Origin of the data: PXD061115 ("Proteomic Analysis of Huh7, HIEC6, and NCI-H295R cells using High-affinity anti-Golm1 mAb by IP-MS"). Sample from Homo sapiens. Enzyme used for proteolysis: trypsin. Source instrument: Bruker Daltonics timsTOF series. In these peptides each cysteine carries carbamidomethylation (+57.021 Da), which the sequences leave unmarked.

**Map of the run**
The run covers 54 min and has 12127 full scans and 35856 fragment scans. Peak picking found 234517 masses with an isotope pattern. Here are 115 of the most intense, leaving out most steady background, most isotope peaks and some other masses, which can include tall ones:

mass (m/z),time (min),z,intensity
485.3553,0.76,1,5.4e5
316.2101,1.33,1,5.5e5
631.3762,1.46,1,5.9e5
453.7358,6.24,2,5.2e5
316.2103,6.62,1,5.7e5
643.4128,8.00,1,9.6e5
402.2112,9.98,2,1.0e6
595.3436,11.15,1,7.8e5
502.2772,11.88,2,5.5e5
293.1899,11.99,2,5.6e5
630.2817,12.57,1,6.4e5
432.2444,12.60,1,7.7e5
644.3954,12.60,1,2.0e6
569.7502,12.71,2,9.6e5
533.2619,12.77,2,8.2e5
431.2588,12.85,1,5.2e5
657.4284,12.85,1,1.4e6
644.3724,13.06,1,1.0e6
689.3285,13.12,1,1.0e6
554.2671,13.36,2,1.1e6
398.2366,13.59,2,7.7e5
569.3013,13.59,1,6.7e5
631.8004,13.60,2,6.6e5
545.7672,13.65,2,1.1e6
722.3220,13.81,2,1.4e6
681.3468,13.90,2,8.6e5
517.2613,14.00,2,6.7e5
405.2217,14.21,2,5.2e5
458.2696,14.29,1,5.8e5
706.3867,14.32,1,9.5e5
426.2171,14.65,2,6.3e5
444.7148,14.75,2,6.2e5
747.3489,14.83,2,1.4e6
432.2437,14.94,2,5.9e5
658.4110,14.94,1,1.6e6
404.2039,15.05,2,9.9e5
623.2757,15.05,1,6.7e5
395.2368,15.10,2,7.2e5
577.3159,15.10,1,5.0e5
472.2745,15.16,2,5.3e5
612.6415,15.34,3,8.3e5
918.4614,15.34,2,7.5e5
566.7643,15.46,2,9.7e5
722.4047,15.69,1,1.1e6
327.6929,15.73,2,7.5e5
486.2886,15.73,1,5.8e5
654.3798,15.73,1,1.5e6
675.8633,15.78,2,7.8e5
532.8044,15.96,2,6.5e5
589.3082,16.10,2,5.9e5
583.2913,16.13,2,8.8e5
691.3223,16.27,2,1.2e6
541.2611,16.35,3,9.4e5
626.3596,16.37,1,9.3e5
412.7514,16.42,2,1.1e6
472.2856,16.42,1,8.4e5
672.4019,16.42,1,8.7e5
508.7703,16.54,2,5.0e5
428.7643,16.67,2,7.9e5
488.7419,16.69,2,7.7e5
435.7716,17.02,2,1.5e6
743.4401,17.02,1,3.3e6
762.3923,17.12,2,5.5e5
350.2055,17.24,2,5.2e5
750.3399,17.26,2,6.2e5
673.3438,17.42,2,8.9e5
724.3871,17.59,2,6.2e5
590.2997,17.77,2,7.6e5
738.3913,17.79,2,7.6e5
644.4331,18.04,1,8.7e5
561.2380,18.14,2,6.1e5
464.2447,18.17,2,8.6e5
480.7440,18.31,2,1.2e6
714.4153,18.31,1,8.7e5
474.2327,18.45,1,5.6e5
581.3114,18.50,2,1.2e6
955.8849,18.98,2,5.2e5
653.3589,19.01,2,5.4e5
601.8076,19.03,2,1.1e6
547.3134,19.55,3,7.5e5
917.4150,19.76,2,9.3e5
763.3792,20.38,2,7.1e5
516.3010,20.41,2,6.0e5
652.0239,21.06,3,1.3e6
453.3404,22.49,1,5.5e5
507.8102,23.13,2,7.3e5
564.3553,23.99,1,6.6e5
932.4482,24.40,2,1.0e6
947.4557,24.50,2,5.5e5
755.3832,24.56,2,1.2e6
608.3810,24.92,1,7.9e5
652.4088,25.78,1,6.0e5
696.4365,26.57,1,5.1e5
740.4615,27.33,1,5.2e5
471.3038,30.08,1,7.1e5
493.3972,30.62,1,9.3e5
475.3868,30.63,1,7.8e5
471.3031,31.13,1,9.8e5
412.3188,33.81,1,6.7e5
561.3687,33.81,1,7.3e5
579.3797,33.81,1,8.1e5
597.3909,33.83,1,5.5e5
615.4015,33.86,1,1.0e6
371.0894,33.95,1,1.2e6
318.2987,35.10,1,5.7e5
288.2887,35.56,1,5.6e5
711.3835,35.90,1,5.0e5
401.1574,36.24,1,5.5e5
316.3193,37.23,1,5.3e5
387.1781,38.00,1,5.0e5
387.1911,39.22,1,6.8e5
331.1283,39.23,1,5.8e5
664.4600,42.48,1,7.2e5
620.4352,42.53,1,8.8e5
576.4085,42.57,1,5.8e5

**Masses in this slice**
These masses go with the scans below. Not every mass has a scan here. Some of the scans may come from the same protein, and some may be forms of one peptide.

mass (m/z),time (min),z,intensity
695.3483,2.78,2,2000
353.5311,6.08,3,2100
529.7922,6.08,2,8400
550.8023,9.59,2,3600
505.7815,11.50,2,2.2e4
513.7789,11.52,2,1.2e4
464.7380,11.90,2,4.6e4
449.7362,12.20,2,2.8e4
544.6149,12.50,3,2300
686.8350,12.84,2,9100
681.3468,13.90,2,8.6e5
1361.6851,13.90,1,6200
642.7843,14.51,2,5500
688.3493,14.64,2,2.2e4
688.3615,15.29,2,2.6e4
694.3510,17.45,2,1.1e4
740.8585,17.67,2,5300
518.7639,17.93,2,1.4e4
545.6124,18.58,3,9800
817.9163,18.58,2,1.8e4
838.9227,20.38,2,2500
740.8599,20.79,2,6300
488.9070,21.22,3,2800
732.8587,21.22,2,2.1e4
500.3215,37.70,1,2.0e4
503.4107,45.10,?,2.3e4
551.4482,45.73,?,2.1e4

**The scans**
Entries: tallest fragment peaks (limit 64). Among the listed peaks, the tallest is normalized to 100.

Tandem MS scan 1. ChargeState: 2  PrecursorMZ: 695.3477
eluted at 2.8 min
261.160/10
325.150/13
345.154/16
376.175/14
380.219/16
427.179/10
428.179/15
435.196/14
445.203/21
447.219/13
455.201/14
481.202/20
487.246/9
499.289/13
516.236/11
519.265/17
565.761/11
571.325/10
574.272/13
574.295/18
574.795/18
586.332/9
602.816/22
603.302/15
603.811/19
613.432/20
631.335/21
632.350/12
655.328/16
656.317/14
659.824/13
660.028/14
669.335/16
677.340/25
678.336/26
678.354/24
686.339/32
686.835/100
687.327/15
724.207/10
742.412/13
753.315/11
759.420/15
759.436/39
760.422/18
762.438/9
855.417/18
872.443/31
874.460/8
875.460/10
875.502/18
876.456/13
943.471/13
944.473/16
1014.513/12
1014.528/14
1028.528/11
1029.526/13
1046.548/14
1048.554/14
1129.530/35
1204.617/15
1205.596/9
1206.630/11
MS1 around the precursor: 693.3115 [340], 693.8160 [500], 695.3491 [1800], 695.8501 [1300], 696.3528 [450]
Peak annotations: 261.160 is y2 +NK; 376.175 is y3 +D; 447.219 is y4 +A; 631.335 is y6 +IA; 759.436 is y7 +K; 380.219 is y7++; 874.460 is y8 +D; 1046.548 is y10 +TA; 574.295 is y11++ +T; 1204.617 is y12 +G; 602.816 is y12++; 659.824 is y13++ +N; 445.203 is b5; 516.236 is b6 +A; 872.443 is b9 +DKI; 943.471 is b10 +A; 1014.528 is b11 +A; 1129.530 is b12 +D; 742.412 is y7-NH3; 1028.528 is y10-H2O; 1029.526 is y10-NH3; 428.179 is b5-NH3; 855.417 is b9-NH3; 686.339 is p-H2O++; 686.835 is p-NH3++; 574.795 is y11++ 13C
Candidate: ANGTTADKIAADNK, 0.99
Source protein: Immunoglobulin G-binding protein A (spa, P38507, Staphylococcus aureus), a common contaminant

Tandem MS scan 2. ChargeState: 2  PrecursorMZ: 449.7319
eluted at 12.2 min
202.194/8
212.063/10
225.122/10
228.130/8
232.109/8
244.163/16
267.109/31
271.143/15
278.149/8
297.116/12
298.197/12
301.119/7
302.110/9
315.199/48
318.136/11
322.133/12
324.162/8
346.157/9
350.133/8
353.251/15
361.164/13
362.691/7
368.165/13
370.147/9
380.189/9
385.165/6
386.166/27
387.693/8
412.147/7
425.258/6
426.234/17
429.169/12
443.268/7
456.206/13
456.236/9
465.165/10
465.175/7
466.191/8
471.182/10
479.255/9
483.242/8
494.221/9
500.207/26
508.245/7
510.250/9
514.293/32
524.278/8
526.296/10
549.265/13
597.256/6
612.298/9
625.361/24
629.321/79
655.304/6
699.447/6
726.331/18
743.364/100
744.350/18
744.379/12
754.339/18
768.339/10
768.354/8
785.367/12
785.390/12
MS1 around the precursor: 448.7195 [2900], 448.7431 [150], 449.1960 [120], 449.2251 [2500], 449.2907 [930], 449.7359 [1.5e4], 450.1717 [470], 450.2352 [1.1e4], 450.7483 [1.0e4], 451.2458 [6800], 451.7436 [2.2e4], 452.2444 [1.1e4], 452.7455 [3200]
Peak annotations: 244.163 is y2 +PK; 315.199 is y3 +A; 443.268 is y4 +Q; 514.293 is y5 +A; 629.321 is y6 +D; 743.364 is y7 +N; 385.165 is b3 +(ac)-LND; 456.206 is b4 +A; 655.304 is b6 +QA; 426.234 is y4-NH3; 612.298 is y6-NH3; 726.331 is y7-NH3; 386.166 is int DAQA; 429.169 is int NDAQ
Candidate: (ac)-LNDAQAPK, 0.90
Source protein: Immunoglobulin G-binding protein A (spa, P38507, Staphylococcus aureus), a common contaminant

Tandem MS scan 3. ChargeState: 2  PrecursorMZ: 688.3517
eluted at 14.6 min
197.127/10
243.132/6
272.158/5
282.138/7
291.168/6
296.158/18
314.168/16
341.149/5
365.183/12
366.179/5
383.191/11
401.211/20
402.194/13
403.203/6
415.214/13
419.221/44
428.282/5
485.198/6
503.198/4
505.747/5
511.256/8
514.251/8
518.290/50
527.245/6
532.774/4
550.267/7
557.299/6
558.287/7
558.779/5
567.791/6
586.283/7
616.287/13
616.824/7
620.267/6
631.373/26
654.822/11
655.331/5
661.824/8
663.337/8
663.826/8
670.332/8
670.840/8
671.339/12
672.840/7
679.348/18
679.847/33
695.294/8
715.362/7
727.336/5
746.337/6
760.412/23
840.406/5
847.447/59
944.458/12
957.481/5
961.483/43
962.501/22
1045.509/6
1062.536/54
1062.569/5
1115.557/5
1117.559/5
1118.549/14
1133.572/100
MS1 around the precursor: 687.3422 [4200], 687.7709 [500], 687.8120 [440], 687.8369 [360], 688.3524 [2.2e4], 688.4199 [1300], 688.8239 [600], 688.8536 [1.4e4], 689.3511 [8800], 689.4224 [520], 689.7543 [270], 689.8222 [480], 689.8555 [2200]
Peak annotations: 291.168 is y3 +SGK; 419.221 is y4 +Q; 518.290 is y5 +V; 631.373 is y6 +L; 760.412 is y7 +E; 847.447 is y8 +S; 961.483 is y9 +N; 1062.536 is y10 +T; 1133.572 is y11 +A; 616.824 is y12++ +V; 243.132 is b2 +E(me)V; 314.168 is b3 +A; 415.214 is b4 +T; 616.287 is b6 +NS; 957.481 is b9 +ELV; 401.211 is y4-H2O; 402.194 is y4-NH3; 944.458 is y9-NH3; 1045.509 is y10-NH3; 1115.557 is y11-H2O; 558.287 is y11-H2O++; 558.779 is y11-NH3++; 296.158 is b3-H2O; 840.406 is b8-H2O; 679.348 is p-H2O++; 272.158 is int VAT
Candidate: E(me)VATNSELVQSGK, 0.90
Source protein: Keratin, type I cytoskeletal 14 (KRT14, P02533) (or a close relative), a common contaminant

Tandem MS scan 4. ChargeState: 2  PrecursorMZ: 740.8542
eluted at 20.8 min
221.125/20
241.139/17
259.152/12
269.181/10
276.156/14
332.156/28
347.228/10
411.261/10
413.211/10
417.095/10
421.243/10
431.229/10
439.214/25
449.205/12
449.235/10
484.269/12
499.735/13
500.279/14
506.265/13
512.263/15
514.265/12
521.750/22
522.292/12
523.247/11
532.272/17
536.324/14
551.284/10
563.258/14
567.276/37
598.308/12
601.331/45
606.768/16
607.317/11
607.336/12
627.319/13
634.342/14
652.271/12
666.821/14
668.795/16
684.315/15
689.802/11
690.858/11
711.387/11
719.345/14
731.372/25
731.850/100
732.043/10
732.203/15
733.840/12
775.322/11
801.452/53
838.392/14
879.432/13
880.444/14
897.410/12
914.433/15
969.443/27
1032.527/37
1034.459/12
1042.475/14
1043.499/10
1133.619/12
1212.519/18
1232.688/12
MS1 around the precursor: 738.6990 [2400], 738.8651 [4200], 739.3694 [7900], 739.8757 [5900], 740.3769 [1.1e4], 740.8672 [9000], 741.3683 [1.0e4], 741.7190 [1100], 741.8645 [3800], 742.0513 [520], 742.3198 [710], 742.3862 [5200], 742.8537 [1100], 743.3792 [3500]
Peak annotations: 276.156 is y2 +EK; 439.214 is y3 +Y; 567.276 is y4 +Q; 838.392 is y6 +RD; 969.443 is y7 +M; 1212.519 is y9 +NE; 606.768 is y9++; 269.181 is b2 +(ac)-IL; 512.263 is b4 +NE; 914.433 is b7 +MRD; 1042.475 is b8 +Q; 521.750 is b8++; 897.410 is b7-NH3; 449.205 is b7-NH3++; 731.850 is p-H2O++
Candidate: (ac)-ILNEMRDQYEK, 0.70; or something unlisted, 0.30
Source protein: Keratin, type I cytoskeletal 14 (KRT14, P02533) (or a close relative), a common contaminant, if the peptide is right

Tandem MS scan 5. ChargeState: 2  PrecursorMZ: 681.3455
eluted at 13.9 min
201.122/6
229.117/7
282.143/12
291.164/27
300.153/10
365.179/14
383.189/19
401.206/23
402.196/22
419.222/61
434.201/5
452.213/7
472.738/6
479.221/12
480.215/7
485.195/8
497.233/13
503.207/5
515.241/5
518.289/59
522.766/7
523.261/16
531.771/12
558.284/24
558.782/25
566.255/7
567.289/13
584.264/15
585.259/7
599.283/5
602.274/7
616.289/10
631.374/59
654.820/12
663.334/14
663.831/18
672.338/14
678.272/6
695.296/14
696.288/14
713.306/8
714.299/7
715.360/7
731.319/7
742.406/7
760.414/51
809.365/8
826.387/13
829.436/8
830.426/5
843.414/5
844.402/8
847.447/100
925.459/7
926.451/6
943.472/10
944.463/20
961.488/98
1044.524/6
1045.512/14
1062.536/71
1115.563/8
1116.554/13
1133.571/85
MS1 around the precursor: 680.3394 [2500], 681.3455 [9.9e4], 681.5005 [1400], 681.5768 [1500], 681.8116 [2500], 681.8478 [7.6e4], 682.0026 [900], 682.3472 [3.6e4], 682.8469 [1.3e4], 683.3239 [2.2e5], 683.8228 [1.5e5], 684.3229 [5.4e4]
Relative to scan 3, this peptide measures about 14.01 Da lighter. Recurring here: scan 3's y4, y5, y6, y7, y8, y9, y10 and y11. Moved by the same mass: that scan's b2 to 229.117, b3 to 300.153, b6 to 602.274, b9 to 943.472.
Peak annotations: 291.164 is y3 +SGK; 419.222 is y4 +Q; 518.289 is y5 +V; 631.374 is y6 +L; 760.414 is y7 +E; 847.447 is y8 +S; 961.488 is y9 +N; 1062.536 is y10 +T; 531.771 is y10++; 1133.571 is y11 +A; 567.289 is y11++; 229.117 is b2 +EV; 300.153 is b3 +A; 515.241 is b5 +TN; 602.274 is b6 +S; 731.319 is b7 +E; 844.402 is b8 +L; 943.472 is b9 +V; 402.196 is y4-NH3; 742.406 is y7-H2O; 829.436 is y8-H2O; 830.426 is y8-NH3; 944.463 is y9-NH3; 472.738 is y9-NH3++; 1044.524 is y10-H2O; 1045.512 is y10-NH3; 522.766 is y10-H2O++; 523.261 is y10-NH3++; 1115.563 is y11-H2O; 1116.554 is y11-NH3; 558.284 is y11-H2O++; 558.782 is y11-NH3++; 282.143 is b3-H2O; 383.189 is b4-H2O; 497.233 is b5-H2O; 584.264 is b6-H2O; 713.306 is b7-H2O; 826.387 is b8-H2O; 925.459 is b9-H2O; 201.122 is a2; 672.338 is p-H2O++
Candidate: EVATNSELVQSGK, 0.99
Source protein: Keratin, type I cytoskeletal 14 (KRT14, P02533) (or a close relative), a common contaminant

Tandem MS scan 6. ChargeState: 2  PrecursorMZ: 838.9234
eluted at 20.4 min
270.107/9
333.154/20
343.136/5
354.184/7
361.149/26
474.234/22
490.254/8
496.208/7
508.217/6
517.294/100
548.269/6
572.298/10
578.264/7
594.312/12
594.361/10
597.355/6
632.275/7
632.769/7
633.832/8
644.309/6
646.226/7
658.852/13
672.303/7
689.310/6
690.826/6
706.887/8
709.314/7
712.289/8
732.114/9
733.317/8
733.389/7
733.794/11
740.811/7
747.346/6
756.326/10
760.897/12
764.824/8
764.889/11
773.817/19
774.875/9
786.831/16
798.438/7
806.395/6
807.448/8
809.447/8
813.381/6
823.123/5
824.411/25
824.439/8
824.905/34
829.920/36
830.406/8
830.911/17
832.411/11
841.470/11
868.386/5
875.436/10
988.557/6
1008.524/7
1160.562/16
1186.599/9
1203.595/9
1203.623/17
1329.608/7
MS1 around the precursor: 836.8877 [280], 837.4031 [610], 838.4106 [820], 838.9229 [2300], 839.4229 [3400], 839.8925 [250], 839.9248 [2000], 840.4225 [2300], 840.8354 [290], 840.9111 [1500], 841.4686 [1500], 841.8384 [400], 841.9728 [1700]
Peak annotations: 517.294 is y5; 747.346 is y7 +DD; 875.436 is y8 +K; 1203.623 is y11 +QSL; 658.852 is y12++ +I; 760.897 is y14++ +GF; 361.149 is b3 +(ac)-NGF; 474.234 is b4 +I; 689.310 is b6 +QS; 1160.562 is b10; 1186.599 is y11-NH3; 343.136 is b3-H2O; 672.303 is b6-NH3; 333.154 is a3; 829.920 is p-H2O++; 830.406 is p-NH3++
Candidate: (ac)-NGFIQSLKDDPSVSK, 0.40; or something unlisted, 0.60
Source protein: Immunoglobulin G-binding protein A (spa, P38507, Staphylococcus aureus), a common contaminant, if the peptide is right

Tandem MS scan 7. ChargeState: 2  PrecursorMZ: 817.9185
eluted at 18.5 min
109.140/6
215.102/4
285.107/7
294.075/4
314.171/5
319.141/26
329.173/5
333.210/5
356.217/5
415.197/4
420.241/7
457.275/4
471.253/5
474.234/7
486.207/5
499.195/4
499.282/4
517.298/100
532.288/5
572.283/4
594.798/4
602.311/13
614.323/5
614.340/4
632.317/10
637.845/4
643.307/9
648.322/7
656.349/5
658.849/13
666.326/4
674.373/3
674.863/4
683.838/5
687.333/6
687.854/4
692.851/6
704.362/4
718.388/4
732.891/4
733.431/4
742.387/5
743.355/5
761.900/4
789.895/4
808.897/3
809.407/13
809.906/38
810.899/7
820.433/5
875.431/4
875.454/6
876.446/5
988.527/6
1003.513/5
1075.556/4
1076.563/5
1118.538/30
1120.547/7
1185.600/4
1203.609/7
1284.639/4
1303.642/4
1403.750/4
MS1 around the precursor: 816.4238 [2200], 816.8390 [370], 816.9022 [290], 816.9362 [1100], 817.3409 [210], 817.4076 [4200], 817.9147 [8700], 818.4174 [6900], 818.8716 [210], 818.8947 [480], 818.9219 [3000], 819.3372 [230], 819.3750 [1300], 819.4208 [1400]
Peak annotations: 333.210 is y3 +VSK; 420.241 is y4 +S; 517.298 is y5 +P; 632.317 is y6 +D; 875.454 is y8 +KD; 988.527 is y9 +L; 1075.556 is y10 +S; 1203.609 is y11 +Q; 602.311 is y11++; 658.849 is y12++ +I; 319.141 is b3 +NGF; 1003.513 is b9; 1118.538 is b10 +D; 499.282 is y5-H2O; 1185.600 is y11-H2O; 415.197 is b4-NH3; 742.387 is b7-H2O; 743.355 is b7-NH3; 643.307 is b12-NH3++; 808.897 is p-H2O++; 809.407 is p-NH3++; 457.275 is int QSLK; 1076.563 is y10 13C
Candidate: NGFIQSLKDDPSVSK, 0.99
Source protein: Immunoglobulin G-binding protein A (spa, P38507, Staphylococcus aureus), a common contaminant

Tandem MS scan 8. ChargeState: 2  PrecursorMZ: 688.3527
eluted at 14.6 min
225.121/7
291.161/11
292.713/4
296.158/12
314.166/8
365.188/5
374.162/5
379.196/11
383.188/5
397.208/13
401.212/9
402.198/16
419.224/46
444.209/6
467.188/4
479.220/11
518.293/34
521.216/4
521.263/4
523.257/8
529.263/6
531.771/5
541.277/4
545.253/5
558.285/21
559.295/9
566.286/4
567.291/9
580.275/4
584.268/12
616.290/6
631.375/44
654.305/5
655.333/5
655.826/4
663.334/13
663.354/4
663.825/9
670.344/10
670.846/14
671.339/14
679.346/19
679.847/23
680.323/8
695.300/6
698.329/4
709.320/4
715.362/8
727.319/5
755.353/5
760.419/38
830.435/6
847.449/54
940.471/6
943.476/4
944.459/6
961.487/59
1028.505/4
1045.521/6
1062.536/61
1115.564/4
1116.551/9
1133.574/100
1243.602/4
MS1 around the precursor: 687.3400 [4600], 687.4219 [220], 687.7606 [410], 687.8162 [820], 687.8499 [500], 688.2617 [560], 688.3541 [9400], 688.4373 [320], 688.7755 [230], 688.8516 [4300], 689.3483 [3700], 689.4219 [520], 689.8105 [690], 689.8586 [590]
The same precursor as scan 3 and at about the same time. Recurring here: scan 3's y4, y5, y6, y7, y8, y9, y10 and y11.
Peak annotations: 291.161 is y3 +SGK; 419.224 is y4 +Q; 518.293 is y5 +V; 631.375 is y6 +L; 760.419 is y7 +E; 847.449 is y8 +S; 961.487 is y9 +N; 1062.536 is y10 +T; 531.771 is y10++; 1133.574 is y11 +A; 567.291 is y11++; 314.166 is b3 +E(me)VA; 529.263 is b5 +TN; 616.290 is b6 +S; 401.212 is y4-H2O; 402.198 is y4-NH3; 830.435 is y8-NH3; 943.476 is y9-H2O; 944.459 is y9-NH3; 1045.521 is y10-NH3; 523.257 is y10-NH3++; 1115.564 is y11-H2O; 1116.551 is y11-NH3; 558.285 is y11-H2O++; 225.121 is b2-H2O; 296.158 is b3-H2O; 397.208 is b4-H2O; 727.319 is b7-H2O; 940.471 is b9-NH3; 679.346 is p-H2O++; 679.847 is p-NH3++; 444.209 is int NSEL
Candidate: E(me)VATNSELVQSGK, 0.90
Source protein: Keratin, type I cytoskeletal 14 (KRT14, P02533) (or a close relative), a common contaminant

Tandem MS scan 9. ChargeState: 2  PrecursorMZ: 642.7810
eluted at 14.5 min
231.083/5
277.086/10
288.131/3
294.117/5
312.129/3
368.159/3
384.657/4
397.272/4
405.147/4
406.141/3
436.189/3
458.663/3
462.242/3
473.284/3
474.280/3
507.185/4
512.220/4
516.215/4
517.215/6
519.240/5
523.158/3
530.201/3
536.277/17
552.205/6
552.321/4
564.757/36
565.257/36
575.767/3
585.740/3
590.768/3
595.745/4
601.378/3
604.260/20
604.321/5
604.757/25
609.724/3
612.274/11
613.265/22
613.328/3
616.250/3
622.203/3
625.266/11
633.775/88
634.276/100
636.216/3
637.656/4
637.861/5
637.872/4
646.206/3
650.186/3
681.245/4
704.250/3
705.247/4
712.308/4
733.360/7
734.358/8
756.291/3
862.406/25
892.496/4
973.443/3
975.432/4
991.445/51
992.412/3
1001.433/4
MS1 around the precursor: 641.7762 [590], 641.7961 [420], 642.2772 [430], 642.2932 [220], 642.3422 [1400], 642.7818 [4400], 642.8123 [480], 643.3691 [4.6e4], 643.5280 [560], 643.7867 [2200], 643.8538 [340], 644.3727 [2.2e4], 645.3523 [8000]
Peak annotations: 473.284 is y4; 604.321 is y5 +M; 733.360 is y6 +E; 862.406 is y7 +E; 991.445 is y8 +E; 564.757 is y9++ +H; 294.117 is b2 +(ac)-NH; 552.205 is b4 +EE; 681.245 is b5 +E; 973.443 is y8-H2O; 405.147 is b3-H2O; 406.141 is b3-NH3; 633.775 is p-H2O++; 634.276 is p-NH3++; 565.257 is y9++ 13C
Candidate: (ac)-NHEEEMNALR, 0.50; or something unlisted, 0.50
Source protein: Keratin, type I cytoskeletal 14 (KRT14, P02533) (or a close relative), a common contaminant, if the peptide is right

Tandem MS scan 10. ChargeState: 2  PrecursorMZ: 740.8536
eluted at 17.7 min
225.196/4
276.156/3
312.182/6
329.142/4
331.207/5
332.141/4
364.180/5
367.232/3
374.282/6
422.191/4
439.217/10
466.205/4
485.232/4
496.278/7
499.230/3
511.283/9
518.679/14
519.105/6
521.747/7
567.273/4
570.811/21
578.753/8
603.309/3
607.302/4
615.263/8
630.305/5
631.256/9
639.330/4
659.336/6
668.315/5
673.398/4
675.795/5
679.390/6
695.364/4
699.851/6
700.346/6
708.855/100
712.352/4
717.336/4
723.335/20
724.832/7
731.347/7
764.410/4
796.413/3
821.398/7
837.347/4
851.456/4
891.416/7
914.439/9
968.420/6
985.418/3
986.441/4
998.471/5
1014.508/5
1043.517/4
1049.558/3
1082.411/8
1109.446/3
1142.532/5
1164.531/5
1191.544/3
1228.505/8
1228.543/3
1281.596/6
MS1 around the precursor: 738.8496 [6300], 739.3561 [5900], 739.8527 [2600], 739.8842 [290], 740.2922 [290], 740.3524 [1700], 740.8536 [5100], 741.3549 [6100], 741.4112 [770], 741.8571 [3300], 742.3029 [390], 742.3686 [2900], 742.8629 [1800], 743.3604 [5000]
Peak annotations: 276.156 is y2 +EK; 439.217 is y3 +Y; 567.273 is y4 +Q; 1228.543 is y9; 367.232 is b3 +(+26)-ILN; 496.278 is b4 +E; 914.439 is b7 +M(ox)RD; 521.747 is b8++ +Q; 422.191 is y3-NH3; 968.420 is y7-NH3; 1164.531 is y9-CH4SO; 225.196 is a2; 708.855 is p-CH4SO++
Candidate: (+26)-ILNEM(ox)RDQYEK, 0.40; or something unlisted, 0.60
Source protein: Keratin, type I cytoskeletal 14 (KRT14, P02533) (or a close relative), a common contaminant, if the peptide is right

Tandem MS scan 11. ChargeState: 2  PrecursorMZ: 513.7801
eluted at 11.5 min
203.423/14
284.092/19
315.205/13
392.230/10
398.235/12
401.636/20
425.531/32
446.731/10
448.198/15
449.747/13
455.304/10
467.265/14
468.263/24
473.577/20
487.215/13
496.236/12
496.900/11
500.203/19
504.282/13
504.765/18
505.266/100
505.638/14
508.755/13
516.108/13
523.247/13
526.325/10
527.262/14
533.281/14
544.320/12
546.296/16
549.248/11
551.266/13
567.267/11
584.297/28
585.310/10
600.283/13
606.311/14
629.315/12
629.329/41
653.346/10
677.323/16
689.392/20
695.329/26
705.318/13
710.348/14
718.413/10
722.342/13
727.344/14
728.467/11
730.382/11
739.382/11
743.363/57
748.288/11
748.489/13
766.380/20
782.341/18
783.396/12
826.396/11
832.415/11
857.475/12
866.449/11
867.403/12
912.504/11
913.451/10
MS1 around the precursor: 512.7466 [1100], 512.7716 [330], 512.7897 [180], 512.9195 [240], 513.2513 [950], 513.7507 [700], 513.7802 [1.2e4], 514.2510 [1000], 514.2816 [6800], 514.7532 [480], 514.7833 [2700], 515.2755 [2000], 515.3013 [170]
Relative to scan 2, this peptide measures about 128.10 Da heavier. Shared peaks include scan 2's y3, y6 and y7. Shifted by that mass: scan 2's b4 to 584.297 (b5 here), b6 to 783.396 (b7 here).
Peak annotations: 315.205 is y3 +APK; 629.329 is y6 +DAQ; 743.363 is y7 +N; 398.235 is b3 +K(ac)LN; 584.297 is b5 +DA; 783.396 is b7 +QA; 496.236 is b4-NH3; 567.267 is b5-NH3; 695.329 is b6-NH3; 766.380 is b7-NH3; 504.765 is p-H2O++; 505.266 is p-NH3++
Candidate: K(ac)LNDAQAPK, 0.50; or (ac)-KLNDAQAPK, 0.30; or something unlisted, 0.20
Source protein: Immunoglobulin G-binding protein A (spa, P38507, Staphylococcus aureus), a common contaminant, if the peptide is right

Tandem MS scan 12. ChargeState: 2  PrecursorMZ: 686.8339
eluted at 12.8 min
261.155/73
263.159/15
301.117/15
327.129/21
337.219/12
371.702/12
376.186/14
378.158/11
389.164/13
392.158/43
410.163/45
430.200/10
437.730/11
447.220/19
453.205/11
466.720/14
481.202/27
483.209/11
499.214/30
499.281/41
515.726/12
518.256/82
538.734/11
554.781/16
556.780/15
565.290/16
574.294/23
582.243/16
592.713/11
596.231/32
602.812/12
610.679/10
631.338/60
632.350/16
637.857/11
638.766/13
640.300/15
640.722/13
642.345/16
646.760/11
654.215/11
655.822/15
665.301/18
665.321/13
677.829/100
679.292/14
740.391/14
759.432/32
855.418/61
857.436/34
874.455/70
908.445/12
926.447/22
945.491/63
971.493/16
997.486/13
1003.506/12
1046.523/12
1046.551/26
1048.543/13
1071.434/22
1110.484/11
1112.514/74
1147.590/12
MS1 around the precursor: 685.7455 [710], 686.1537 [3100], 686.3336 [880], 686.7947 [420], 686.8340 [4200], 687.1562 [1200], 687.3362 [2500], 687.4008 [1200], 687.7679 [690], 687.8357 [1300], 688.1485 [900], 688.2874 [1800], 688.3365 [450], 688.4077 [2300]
Against scan 1, this peptide measures about 17.03 Da lighter. Shared peaks include scan 1's y2, y4, y6, y7, y8, y10, y11++ and y12++. Moved by the same mass: scan 1's b6 to 499.214, b9 to 855.418, b10 to 926.447, b11 to 997.486, b12 to 1112.514.
Peak annotations: 261.155 is y2 +NK; 376.186 is y3 +D; 447.220 is y4 +A; 518.256 is y5 +A; 631.338 is y6 +I; 759.432 is y7 +K; 874.455 is y8 +D; 437.730 is y8++; 945.491 is y9 +A; 1046.551 is y10 +T; 1147.590 is y11 +T; 574.294 is y11++; 602.812 is y12++ +G; 327.129 is b4; 499.214 is b6 +TA; 855.418 is b9 +DKI; 926.447 is b10 +A; 997.486 is b11 +A; 1112.514 is b12 +D; 430.200 is y4-NH3; 371.702 is y7-NH3++; 857.436 is y8-NH3; 565.290 is y11-H2O++; 410.163 is b5-H2O; 481.202 is b6-H2O; 596.231 is b7-H2O; 908.445 is b10-H2O; 677.829 is p-H2O++; 389.164 is int TTAD
Candidate: AN(-nh3)GTTADKIAADNK, 0.75; or something unlisted, 0.25
Source protein: Immunoglobulin G-binding protein A (spa, P38507, Staphylococcus aureus), a common contaminant, if the peptide is right

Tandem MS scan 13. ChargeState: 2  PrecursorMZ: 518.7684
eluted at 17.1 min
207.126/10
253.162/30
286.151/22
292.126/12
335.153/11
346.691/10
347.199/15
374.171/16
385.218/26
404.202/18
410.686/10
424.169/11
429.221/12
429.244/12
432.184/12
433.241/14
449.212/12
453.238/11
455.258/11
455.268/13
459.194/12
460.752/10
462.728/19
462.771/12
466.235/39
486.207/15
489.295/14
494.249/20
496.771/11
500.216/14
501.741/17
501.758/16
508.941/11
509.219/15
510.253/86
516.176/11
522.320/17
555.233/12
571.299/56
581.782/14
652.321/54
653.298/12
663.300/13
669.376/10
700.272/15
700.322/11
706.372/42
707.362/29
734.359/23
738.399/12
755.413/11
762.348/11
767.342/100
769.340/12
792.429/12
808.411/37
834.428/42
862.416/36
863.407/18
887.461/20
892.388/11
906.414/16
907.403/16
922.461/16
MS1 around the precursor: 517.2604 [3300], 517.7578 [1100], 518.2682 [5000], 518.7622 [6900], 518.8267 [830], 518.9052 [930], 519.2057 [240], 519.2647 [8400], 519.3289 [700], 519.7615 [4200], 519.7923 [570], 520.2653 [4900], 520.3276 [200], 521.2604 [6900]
Peak annotations: 466.235 is y3 +YQR; 652.321 is y4 +W; 767.342 is y5 +D; 385.218 is b3 +IRD; 571.299 is b4 +W; 286.151 is b4++; 734.359 is b5 +Y; 862.416 is b6 +Q; 449.212 is y3-NH3; 906.414 is y6-NH3; 253.162 is b2-NH3; 510.253 is p-NH3++
Candidate: IRDWYQR, 0.99
Source protein: Keratin, type I cytoskeletal 14 (KRT14, P02533) (or a close relative), a common contaminant

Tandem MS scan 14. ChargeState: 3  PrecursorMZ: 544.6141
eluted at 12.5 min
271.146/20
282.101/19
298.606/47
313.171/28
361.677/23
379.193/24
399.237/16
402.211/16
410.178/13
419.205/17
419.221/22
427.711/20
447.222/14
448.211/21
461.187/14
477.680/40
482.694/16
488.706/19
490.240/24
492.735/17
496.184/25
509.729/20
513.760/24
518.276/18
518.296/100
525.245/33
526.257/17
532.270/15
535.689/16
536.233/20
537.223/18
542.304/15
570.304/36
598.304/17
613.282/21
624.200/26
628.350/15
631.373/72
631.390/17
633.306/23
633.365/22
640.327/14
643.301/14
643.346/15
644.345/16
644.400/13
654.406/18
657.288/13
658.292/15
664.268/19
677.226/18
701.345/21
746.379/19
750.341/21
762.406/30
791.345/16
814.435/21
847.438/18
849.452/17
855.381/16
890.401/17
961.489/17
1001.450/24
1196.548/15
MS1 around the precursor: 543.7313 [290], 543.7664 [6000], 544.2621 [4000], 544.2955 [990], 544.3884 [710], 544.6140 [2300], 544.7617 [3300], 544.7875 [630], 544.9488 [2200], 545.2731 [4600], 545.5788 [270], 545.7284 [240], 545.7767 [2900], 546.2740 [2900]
Compared with scan 5, the neutral mass is about 270.14 Da heavier. Recurring here: that scan's y4, y5, y6, y8 and y9. Shifted by that mass: that scan's b3 to 570.304 (b5 here), b7 to 1001.450 (b9 here).
Peak annotations: 419.221 is y4; 518.296 is y5 +V; 631.373 is y6 +L; 847.438 is y8 +SE; 961.489 is y9 +N; 271.146 is b2 +NR; 570.304 is b5 +EVA; 1001.450 is b9; 855.381 is b8-NH3; 427.711 is b8-H2O++; 598.304 is b11-H2O++; 542.304 is a5
Candidate: NREVATNSELVQSGK, 0.99
Source protein: Keratin, type I cytoskeletal 14 (KRT14, P02533) (or a close relative), a common contaminant

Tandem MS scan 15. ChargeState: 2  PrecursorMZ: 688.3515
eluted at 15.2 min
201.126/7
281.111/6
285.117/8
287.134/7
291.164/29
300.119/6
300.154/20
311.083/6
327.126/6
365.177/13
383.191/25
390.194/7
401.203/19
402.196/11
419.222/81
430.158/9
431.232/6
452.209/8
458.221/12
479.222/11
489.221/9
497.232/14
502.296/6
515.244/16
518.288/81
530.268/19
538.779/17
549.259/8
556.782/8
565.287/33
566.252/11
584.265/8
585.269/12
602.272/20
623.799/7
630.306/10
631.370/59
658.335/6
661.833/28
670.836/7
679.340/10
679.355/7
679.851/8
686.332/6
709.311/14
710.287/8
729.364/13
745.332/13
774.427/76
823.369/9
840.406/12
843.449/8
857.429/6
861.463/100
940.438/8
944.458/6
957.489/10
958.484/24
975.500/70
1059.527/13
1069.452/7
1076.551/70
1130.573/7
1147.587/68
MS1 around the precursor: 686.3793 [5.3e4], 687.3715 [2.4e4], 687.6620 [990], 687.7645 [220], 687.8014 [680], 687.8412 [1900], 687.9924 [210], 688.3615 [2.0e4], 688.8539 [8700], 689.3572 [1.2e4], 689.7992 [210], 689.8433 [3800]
Same precursor as scan 3. A modification may sit on another residue here, which would move the fragments between the two sites. Recurring here: scan 3's b9, y3, y4, y5 and y6.
Peak annotations: 291.164 is y3 +SGK; 419.222 is y4 +Q; 518.288 is y5 +V; 631.370 is y6 +L; 774.427 is y7 +E(me); 861.463 is y8 +S; 431.232 is y8++; 975.500 is y9 +N; 1076.551 is y10 +T; 538.779 is y10++; 1147.587 is y11 +A; 300.154 is b3 +EVA; 401.203 is b4 +T; 515.244 is b5 +N; 602.272 is b6 +S; 745.332 is b7 +E(me); 957.489 is b9 +LV; 402.196 is y4-NH3; 843.449 is y8-H2O; 958.484 is y9-NH3; 1059.527 is y10-NH3; 530.268 is y10-NH3++; 1130.573 is y11-NH3; 565.287 is y11-H2O++; 383.191 is b4-H2O; 497.232 is b5-H2O; 584.265 is b6-H2O; 840.406 is b8-H2O; 940.438 is b9-NH3; 201.126 is a2; 679.355 is p-H2O++; 679.851 is p-NH3++; 287.134 is int ATN; 458.221 is int NSE(me)L
Candidate: EVATNSE(me)LVQSGK, 0.90
Source protein: Keratin, type I cytoskeletal 14 (KRT14, P02533) (or a close relative), a common contaminant

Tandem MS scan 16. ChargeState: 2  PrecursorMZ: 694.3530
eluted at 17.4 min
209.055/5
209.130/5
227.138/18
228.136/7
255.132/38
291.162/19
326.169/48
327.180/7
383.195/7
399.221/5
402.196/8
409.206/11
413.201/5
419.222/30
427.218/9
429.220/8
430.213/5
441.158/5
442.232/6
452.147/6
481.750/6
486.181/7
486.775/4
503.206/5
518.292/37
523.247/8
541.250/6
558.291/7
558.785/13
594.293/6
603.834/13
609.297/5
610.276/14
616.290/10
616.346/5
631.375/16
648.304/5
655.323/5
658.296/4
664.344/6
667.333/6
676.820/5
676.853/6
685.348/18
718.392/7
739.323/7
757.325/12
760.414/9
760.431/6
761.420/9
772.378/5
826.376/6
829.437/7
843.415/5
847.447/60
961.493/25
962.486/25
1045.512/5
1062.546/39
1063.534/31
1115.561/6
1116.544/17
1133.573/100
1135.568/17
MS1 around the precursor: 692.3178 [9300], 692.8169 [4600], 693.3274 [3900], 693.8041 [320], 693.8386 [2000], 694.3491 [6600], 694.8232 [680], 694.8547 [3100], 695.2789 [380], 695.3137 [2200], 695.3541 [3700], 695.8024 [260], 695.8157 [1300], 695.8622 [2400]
Against scan 5, the neutral mass is about 26.01 Da heavier. The peaks in common include scan 5's y4, y5, y6, y7, y8, y9, y10 and y11. Shifted by that mass: that scan's b2 to 255.132, b3 to 326.169, b5 to 541.250, b7 to 757.325.
Peak annotations: 291.162 is y3 +SGK; 419.222 is y4 +Q; 518.292 is y5 +V; 631.375 is y6 +L; 760.414 is y7 +E; 847.447 is y8 +S; 961.493 is y9 +N; 1062.546 is y10 +T; 1133.573 is y11 +A; 255.132 is b2 +(+26)-EV; 326.169 is b3 +A; 427.218 is b4 +T; 541.250 is b5 +N; 757.325 is b7 +SE; 402.196 is y4-NH3; 829.437 is y8-H2O; 1045.512 is y10-NH3; 1115.561 is y11-H2O; 1116.544 is y11-NH3; 558.291 is y11-H2O++; 558.785 is y11-NH3++; 409.206 is b4-H2O; 523.247 is b5-H2O; 610.276 is b6-H2O; 739.323 is b7-H2O; 227.138 is a2; 399.221 is a4; 685.348 is p-H2O++
Candidate: (+26)-EVATNSELVQSGK, 0.90
Source protein: Keratin, type I cytoskeletal 14 (KRT14, P02533) (or a close relative), a common contaminant

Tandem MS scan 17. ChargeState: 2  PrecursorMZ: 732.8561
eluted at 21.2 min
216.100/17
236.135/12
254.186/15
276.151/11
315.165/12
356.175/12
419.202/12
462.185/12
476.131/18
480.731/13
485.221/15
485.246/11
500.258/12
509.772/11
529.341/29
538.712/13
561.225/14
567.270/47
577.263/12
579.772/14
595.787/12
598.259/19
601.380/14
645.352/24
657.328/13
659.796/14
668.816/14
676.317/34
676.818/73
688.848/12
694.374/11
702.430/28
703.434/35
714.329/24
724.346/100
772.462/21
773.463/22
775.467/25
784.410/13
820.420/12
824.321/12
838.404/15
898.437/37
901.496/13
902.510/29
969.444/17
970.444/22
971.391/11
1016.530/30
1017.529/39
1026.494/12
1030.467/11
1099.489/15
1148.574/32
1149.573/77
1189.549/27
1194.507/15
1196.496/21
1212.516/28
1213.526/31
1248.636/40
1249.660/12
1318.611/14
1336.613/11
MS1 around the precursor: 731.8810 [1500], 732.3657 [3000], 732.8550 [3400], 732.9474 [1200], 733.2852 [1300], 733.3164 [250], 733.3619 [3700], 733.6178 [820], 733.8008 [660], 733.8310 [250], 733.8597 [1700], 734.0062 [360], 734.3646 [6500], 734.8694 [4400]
Peak annotations: 276.151 is y2 +EK; 567.270 is y4 +QY; 838.404 is y6 +RD; 969.444 is y7 +M; 485.221 is y7++; 1212.516 is y9 +NE; 898.437 is b7; 1026.494 is b8 +Q; 1189.549 is b9 +Y; 1318.611 is b10 +E; 659.796 is b10++; 1194.507 is y9-H2O; 598.259 is y9-NH3++; 724.346 is p-NH3++; 1213.526 is y9 13C
Candidate: (+26)-ILNEMRDQYEK, 0.65; or something unlisted, 0.35
Source protein: Keratin, type I cytoskeletal 14 (KRT14, P02533) (or a close relative), a common contaminant, if the peptide is right

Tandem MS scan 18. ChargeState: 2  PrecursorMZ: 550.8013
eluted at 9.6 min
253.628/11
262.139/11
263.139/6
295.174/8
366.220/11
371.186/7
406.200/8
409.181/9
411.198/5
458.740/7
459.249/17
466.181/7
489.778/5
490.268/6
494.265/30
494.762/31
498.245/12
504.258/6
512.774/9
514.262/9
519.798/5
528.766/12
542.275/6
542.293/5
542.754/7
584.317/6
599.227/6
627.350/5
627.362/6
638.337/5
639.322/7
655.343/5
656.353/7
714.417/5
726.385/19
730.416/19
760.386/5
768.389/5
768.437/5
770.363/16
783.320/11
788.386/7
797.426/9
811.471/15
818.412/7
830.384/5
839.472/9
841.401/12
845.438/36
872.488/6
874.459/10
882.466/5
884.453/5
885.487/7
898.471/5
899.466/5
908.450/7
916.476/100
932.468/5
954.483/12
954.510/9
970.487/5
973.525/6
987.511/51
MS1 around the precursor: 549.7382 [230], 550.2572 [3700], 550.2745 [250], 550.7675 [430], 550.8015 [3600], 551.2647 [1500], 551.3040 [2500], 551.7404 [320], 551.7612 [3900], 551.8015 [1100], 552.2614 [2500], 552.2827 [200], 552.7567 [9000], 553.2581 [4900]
Peak annotations: 262.139 is y2 +DK; 730.416 is y6; 845.438 is y7 +D; 916.476 is y8 +A; 458.740 is y8++; 987.511 is y9 +A; 494.265 is y9++; 371.186 is b4; 655.343 is b6 +NK(ac); 768.437 is b7 +L; 839.472 is b8 +A; 954.483 is b9 +D; 898.471 is y8-H2O; 970.487 is y9-NH3; 627.350 is a6; 811.471 is a8; 542.293 is p-NH3++; 494.762 is y9++ 13C; 899.466 is y8-H2O 13C
Candidate: IAADNK(ac)LADK, 0.45; or something unlisted, 0.55
Source protein: Immunoglobulin G-binding protein A (spa, P38507, Staphylococcus aureus), a common contaminant, if the peptide is right

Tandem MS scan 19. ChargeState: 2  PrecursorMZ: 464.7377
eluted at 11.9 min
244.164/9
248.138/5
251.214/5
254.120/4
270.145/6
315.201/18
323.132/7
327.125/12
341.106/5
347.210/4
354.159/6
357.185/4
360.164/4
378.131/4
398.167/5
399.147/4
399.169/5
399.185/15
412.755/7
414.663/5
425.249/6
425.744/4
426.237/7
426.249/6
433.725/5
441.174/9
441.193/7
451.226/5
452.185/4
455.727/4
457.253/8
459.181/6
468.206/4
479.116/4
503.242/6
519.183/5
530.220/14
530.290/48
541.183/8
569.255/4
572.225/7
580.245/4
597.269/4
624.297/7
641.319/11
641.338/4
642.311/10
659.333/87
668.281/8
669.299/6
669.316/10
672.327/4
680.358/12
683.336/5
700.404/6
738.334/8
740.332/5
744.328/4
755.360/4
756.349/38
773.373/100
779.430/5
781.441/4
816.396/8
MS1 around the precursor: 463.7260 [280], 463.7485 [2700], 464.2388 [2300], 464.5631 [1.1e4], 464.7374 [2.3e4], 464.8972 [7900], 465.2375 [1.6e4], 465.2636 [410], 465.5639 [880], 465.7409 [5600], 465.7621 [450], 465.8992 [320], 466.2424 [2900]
Peak annotations: 244.164 is y2 +PK; 315.201 is y3 +A; 530.290 is y5 +SQ; 659.333 is y6 +E; 773.373 is y7 +N; 270.145 is b2 +(ac)-LN; 399.185 is b3 +E; 425.249 is y4-H2O; 426.237 is y4-NH3; 641.319 is y6-H2O; 642.311 is y6-NH3; 755.360 is y7-H2O; 756.349 is y7-NH3; 468.206 is b4-H2O; 668.281 is b6-NH3; 459.181 is int NESQ
Candidate: (ac)-LNESQAPK, 0.85; or something unlisted, 0.15
Source protein: Immunoglobulin G-binding protein A (spa, P38507, Staphylococcus aureus), a common contaminant

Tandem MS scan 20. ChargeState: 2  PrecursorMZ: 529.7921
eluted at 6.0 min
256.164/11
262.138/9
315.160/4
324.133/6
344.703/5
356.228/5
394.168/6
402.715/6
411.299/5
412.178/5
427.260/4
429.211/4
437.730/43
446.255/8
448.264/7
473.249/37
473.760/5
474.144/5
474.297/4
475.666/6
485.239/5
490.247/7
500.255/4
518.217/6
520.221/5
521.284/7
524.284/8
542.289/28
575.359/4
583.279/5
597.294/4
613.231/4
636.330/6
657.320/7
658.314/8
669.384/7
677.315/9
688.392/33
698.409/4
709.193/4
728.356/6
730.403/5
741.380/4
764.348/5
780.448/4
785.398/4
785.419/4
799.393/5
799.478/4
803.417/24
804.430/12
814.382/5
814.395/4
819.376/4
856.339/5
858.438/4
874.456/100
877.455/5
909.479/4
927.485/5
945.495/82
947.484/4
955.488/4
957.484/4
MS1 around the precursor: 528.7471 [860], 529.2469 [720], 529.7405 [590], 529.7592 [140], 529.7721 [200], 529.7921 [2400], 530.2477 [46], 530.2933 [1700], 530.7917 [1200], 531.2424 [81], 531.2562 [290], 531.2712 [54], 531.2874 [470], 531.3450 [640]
Peak annotations: 262.138 is y2 +DK; 446.255 is y4 +LA; 688.392 is y6 +NK; 344.703 is y6++; 803.417 is y7 +D; 874.456 is y8 +A; 437.730 is y8++; 945.495 is y9 +A; 473.249 is y9++; 256.164 is b3 +IAA; 485.239 is b5 +DN; 315.160 is y3-H2O; 785.419 is y7-H2O; 429.211 is y8-NH3++; 927.485 is y9-H2O; 521.284 is p-NH3++; 356.228 is int NKL; 427.260 is int NKLA
Candidate: IAADNKLADK, 0.99
Source protein: Immunoglobulin G-binding protein A (spa, P38507, Staphylococcus aureus), a common contaminant

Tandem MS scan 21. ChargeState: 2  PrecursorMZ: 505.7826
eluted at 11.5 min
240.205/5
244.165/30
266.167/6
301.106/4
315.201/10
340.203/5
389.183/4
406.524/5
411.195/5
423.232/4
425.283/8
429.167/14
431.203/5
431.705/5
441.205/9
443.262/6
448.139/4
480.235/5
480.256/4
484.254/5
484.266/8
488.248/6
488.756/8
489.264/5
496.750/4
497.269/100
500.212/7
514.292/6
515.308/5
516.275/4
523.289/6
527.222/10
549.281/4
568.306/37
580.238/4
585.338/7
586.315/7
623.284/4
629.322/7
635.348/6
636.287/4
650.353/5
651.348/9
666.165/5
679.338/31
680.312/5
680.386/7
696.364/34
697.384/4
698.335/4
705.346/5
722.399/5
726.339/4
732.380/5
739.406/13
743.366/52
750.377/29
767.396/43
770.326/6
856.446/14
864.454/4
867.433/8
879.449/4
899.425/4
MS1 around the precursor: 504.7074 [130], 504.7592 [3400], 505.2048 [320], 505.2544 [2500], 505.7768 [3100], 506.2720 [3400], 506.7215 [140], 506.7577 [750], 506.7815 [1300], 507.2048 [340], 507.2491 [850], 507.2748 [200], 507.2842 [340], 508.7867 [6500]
Compared with scan 2, this peptide measures about 112.10 Da heavier. Shared peaks include that scan's y2, y3, y4, y5, y6 and y7. Shifted by that mass: scan 2's b3 to 497.269 (b4 here), b4 to 568.306 (b5 here), b6 to 767.396 (b7 here).
Peak annotations: 244.165 is y2 +PK; 315.201 is y3 +A; 443.262 is y4 +Q; 514.292 is y5 +A; 629.322 is y6 +D; 743.366 is y7 +N; 856.446 is y8 +L; 497.269 is b4; 568.306 is b5 +A; 696.364 is b6 +Q; 767.396 is b7 +A; 864.454 is b8 +P; 726.339 is y7-NH3; 679.338 is b6-NH3; 750.377 is b7-NH3; 240.205 is a2; 739.406 is a7; 429.167 is int NDAQ
Candidate: (+26)-KLNDAQAPK, 0.90
Source protein: Immunoglobulin G-binding protein A (spa, P38507, Staphylococcus aureus), a common contaminant

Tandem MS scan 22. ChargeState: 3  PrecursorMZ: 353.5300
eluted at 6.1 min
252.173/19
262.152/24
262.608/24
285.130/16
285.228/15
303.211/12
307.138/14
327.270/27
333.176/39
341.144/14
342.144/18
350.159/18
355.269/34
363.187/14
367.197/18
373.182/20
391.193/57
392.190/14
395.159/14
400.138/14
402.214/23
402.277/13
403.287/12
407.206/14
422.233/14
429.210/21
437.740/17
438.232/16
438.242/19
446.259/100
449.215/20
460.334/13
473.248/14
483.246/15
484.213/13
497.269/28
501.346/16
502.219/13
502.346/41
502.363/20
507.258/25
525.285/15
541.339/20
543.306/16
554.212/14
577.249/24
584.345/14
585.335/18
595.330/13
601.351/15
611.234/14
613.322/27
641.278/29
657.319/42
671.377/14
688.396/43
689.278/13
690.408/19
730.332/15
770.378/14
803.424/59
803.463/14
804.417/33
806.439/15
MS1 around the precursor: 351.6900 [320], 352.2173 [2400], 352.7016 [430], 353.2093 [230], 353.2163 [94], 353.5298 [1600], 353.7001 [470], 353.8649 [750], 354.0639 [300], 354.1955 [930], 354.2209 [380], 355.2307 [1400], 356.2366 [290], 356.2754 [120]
The same neutral mass as scan 20, at another charge and at about the same time. Shared peaks include scan 20's y4, y6, y7 and y9++.
Peak annotations: 333.176 is y3 +ADK; 446.259 is y4 +L; 688.396 is y6 +NK; 803.424 is y7 +D; 402.214 is y7++; 473.248 is y9++ +AA; 613.322 is b6; 671.377 is y6-NH3; 585.335 is a6; 429.210 is int ADNK
Candidate: IAADNKLADK, 0.99
Source protein: Immunoglobulin G-binding protein A (spa, P38507, Staphylococcus aureus), a common contaminant

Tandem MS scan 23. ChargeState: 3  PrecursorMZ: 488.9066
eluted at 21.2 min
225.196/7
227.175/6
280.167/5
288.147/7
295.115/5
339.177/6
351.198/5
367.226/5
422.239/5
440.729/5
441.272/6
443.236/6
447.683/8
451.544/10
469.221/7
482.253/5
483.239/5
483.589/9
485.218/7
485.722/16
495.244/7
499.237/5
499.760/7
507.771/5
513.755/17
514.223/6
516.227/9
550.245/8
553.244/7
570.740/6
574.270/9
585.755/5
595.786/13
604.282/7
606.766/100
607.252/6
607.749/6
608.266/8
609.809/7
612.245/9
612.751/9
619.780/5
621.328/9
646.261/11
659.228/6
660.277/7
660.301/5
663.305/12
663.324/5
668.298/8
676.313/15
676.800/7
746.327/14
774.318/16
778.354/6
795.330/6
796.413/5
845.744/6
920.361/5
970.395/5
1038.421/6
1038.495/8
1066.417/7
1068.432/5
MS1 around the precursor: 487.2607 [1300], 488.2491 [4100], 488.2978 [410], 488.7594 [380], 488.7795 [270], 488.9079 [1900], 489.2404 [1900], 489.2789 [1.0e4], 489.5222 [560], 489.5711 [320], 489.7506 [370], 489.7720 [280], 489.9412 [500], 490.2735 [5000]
Peak annotations: no assignments
Candidate: no confident match

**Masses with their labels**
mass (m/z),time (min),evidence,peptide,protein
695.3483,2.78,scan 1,ANGTTADKIAADNK,"spa of Staphylococcus aureus, a contaminant"
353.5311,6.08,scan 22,IAADNKLADK,"spa of Staphylococcus aureus, a contaminant"
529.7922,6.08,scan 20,IAADNKLADK,"spa of Staphylococcus aureus, a contaminant"
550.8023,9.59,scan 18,IAADNK(ac)LADK (only a guess),"spa of Staphylococcus aureus, a contaminant, if the peptide is right"
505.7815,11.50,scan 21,(+26)-KLNDAQAPK,"spa of Staphylococcus aureus, a contaminant"
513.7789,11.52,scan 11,K(ac)LNDAQAPK (uncertain),"spa of Staphylococcus aureus, a contaminant, if the peptide is right"
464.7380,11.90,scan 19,(ac)-LNESQAPK,"spa of Staphylococcus aureus, a contaminant"
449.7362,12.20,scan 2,(ac)-LNDAQAPK,"spa of Staphylococcus aureus, a contaminant"
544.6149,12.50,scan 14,NREVATNSELVQSGK,"KRT14 (or a close relative), a contaminant"
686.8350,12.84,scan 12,AN(-nh3)GTTADKIAADNK (uncertain),"spa of Staphylococcus aureus, a contaminant, if the peptide is right"
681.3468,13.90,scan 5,EVATNSELVQSGK,"KRT14 (or a close relative), a contaminant"
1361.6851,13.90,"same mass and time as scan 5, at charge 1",EVATNSELVQSGK,"KRT14 (or a close relative), a contaminant"
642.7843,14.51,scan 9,(ac)-NHEEEMNALR (only a guess),"KRT14 (or a close relative), a contaminant, if the peptide is right"
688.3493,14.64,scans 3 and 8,E(me)VATNSELVQSGK,"KRT14 (or a close relative), a contaminant"
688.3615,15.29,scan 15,EVATNSE(me)LVQSGK,"KRT14 (or a close relative), a contaminant"
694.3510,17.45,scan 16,(+26)-EVATNSELVQSGK,"KRT14 (or a close relative), a contaminant"
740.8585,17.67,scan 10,(+26)-ILNEM(ox)RDQYEK (only a guess),"KRT14 (or a close relative), a contaminant, if the peptide is right"
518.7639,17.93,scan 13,IRDWYQR,"KRT14 (or a close relative), a contaminant"
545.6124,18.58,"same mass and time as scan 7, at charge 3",NGFIQSLKDDPSVSK,"spa of Staphylococcus aureus, a contaminant"
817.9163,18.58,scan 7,NGFIQSLKDDPSVSK,"spa of Staphylococcus aureus, a contaminant"
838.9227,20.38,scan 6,(ac)-NGFIQSLKDDPSVSK (only a guess),"spa of Staphylococcus aureus, a contaminant, if the peptide is right"
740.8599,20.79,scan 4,(ac)-ILNEMRDQYEK (uncertain),"KRT14 (or a close relative), a contaminant, if the peptide is right"
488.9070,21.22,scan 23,unknown,-
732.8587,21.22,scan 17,(+26)-ILNEMRDQYEK (uncertain),"KRT14 (or a close relative), a contaminant, if the peptide is right"
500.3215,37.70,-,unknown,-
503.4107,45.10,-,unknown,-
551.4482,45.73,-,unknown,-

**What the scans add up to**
- Scans 1, 2, 7, 19, 20, 21 and 22: 6 peptides of Immunoglobulin G-binding protein A (spa, P38507, Staphylococcus aureus), a common contaminant. These scans cover residues 146-153, 261-269, 297-311 and 429-446 of its 508 residues. Scans 6, 11, 12 and 18 may belong here too.
- Scans 3, 5, 8, 13, 14, 15 and 16: 3 peptides of Keratin, type I cytoskeletal 14 (KRT14, P02533), a common contaminant. These scans cover residues 147-153 and 314-328 of its 472 residues. Each could also come from a close relative. Scans 4, 9, 10 and 17 may belong here too.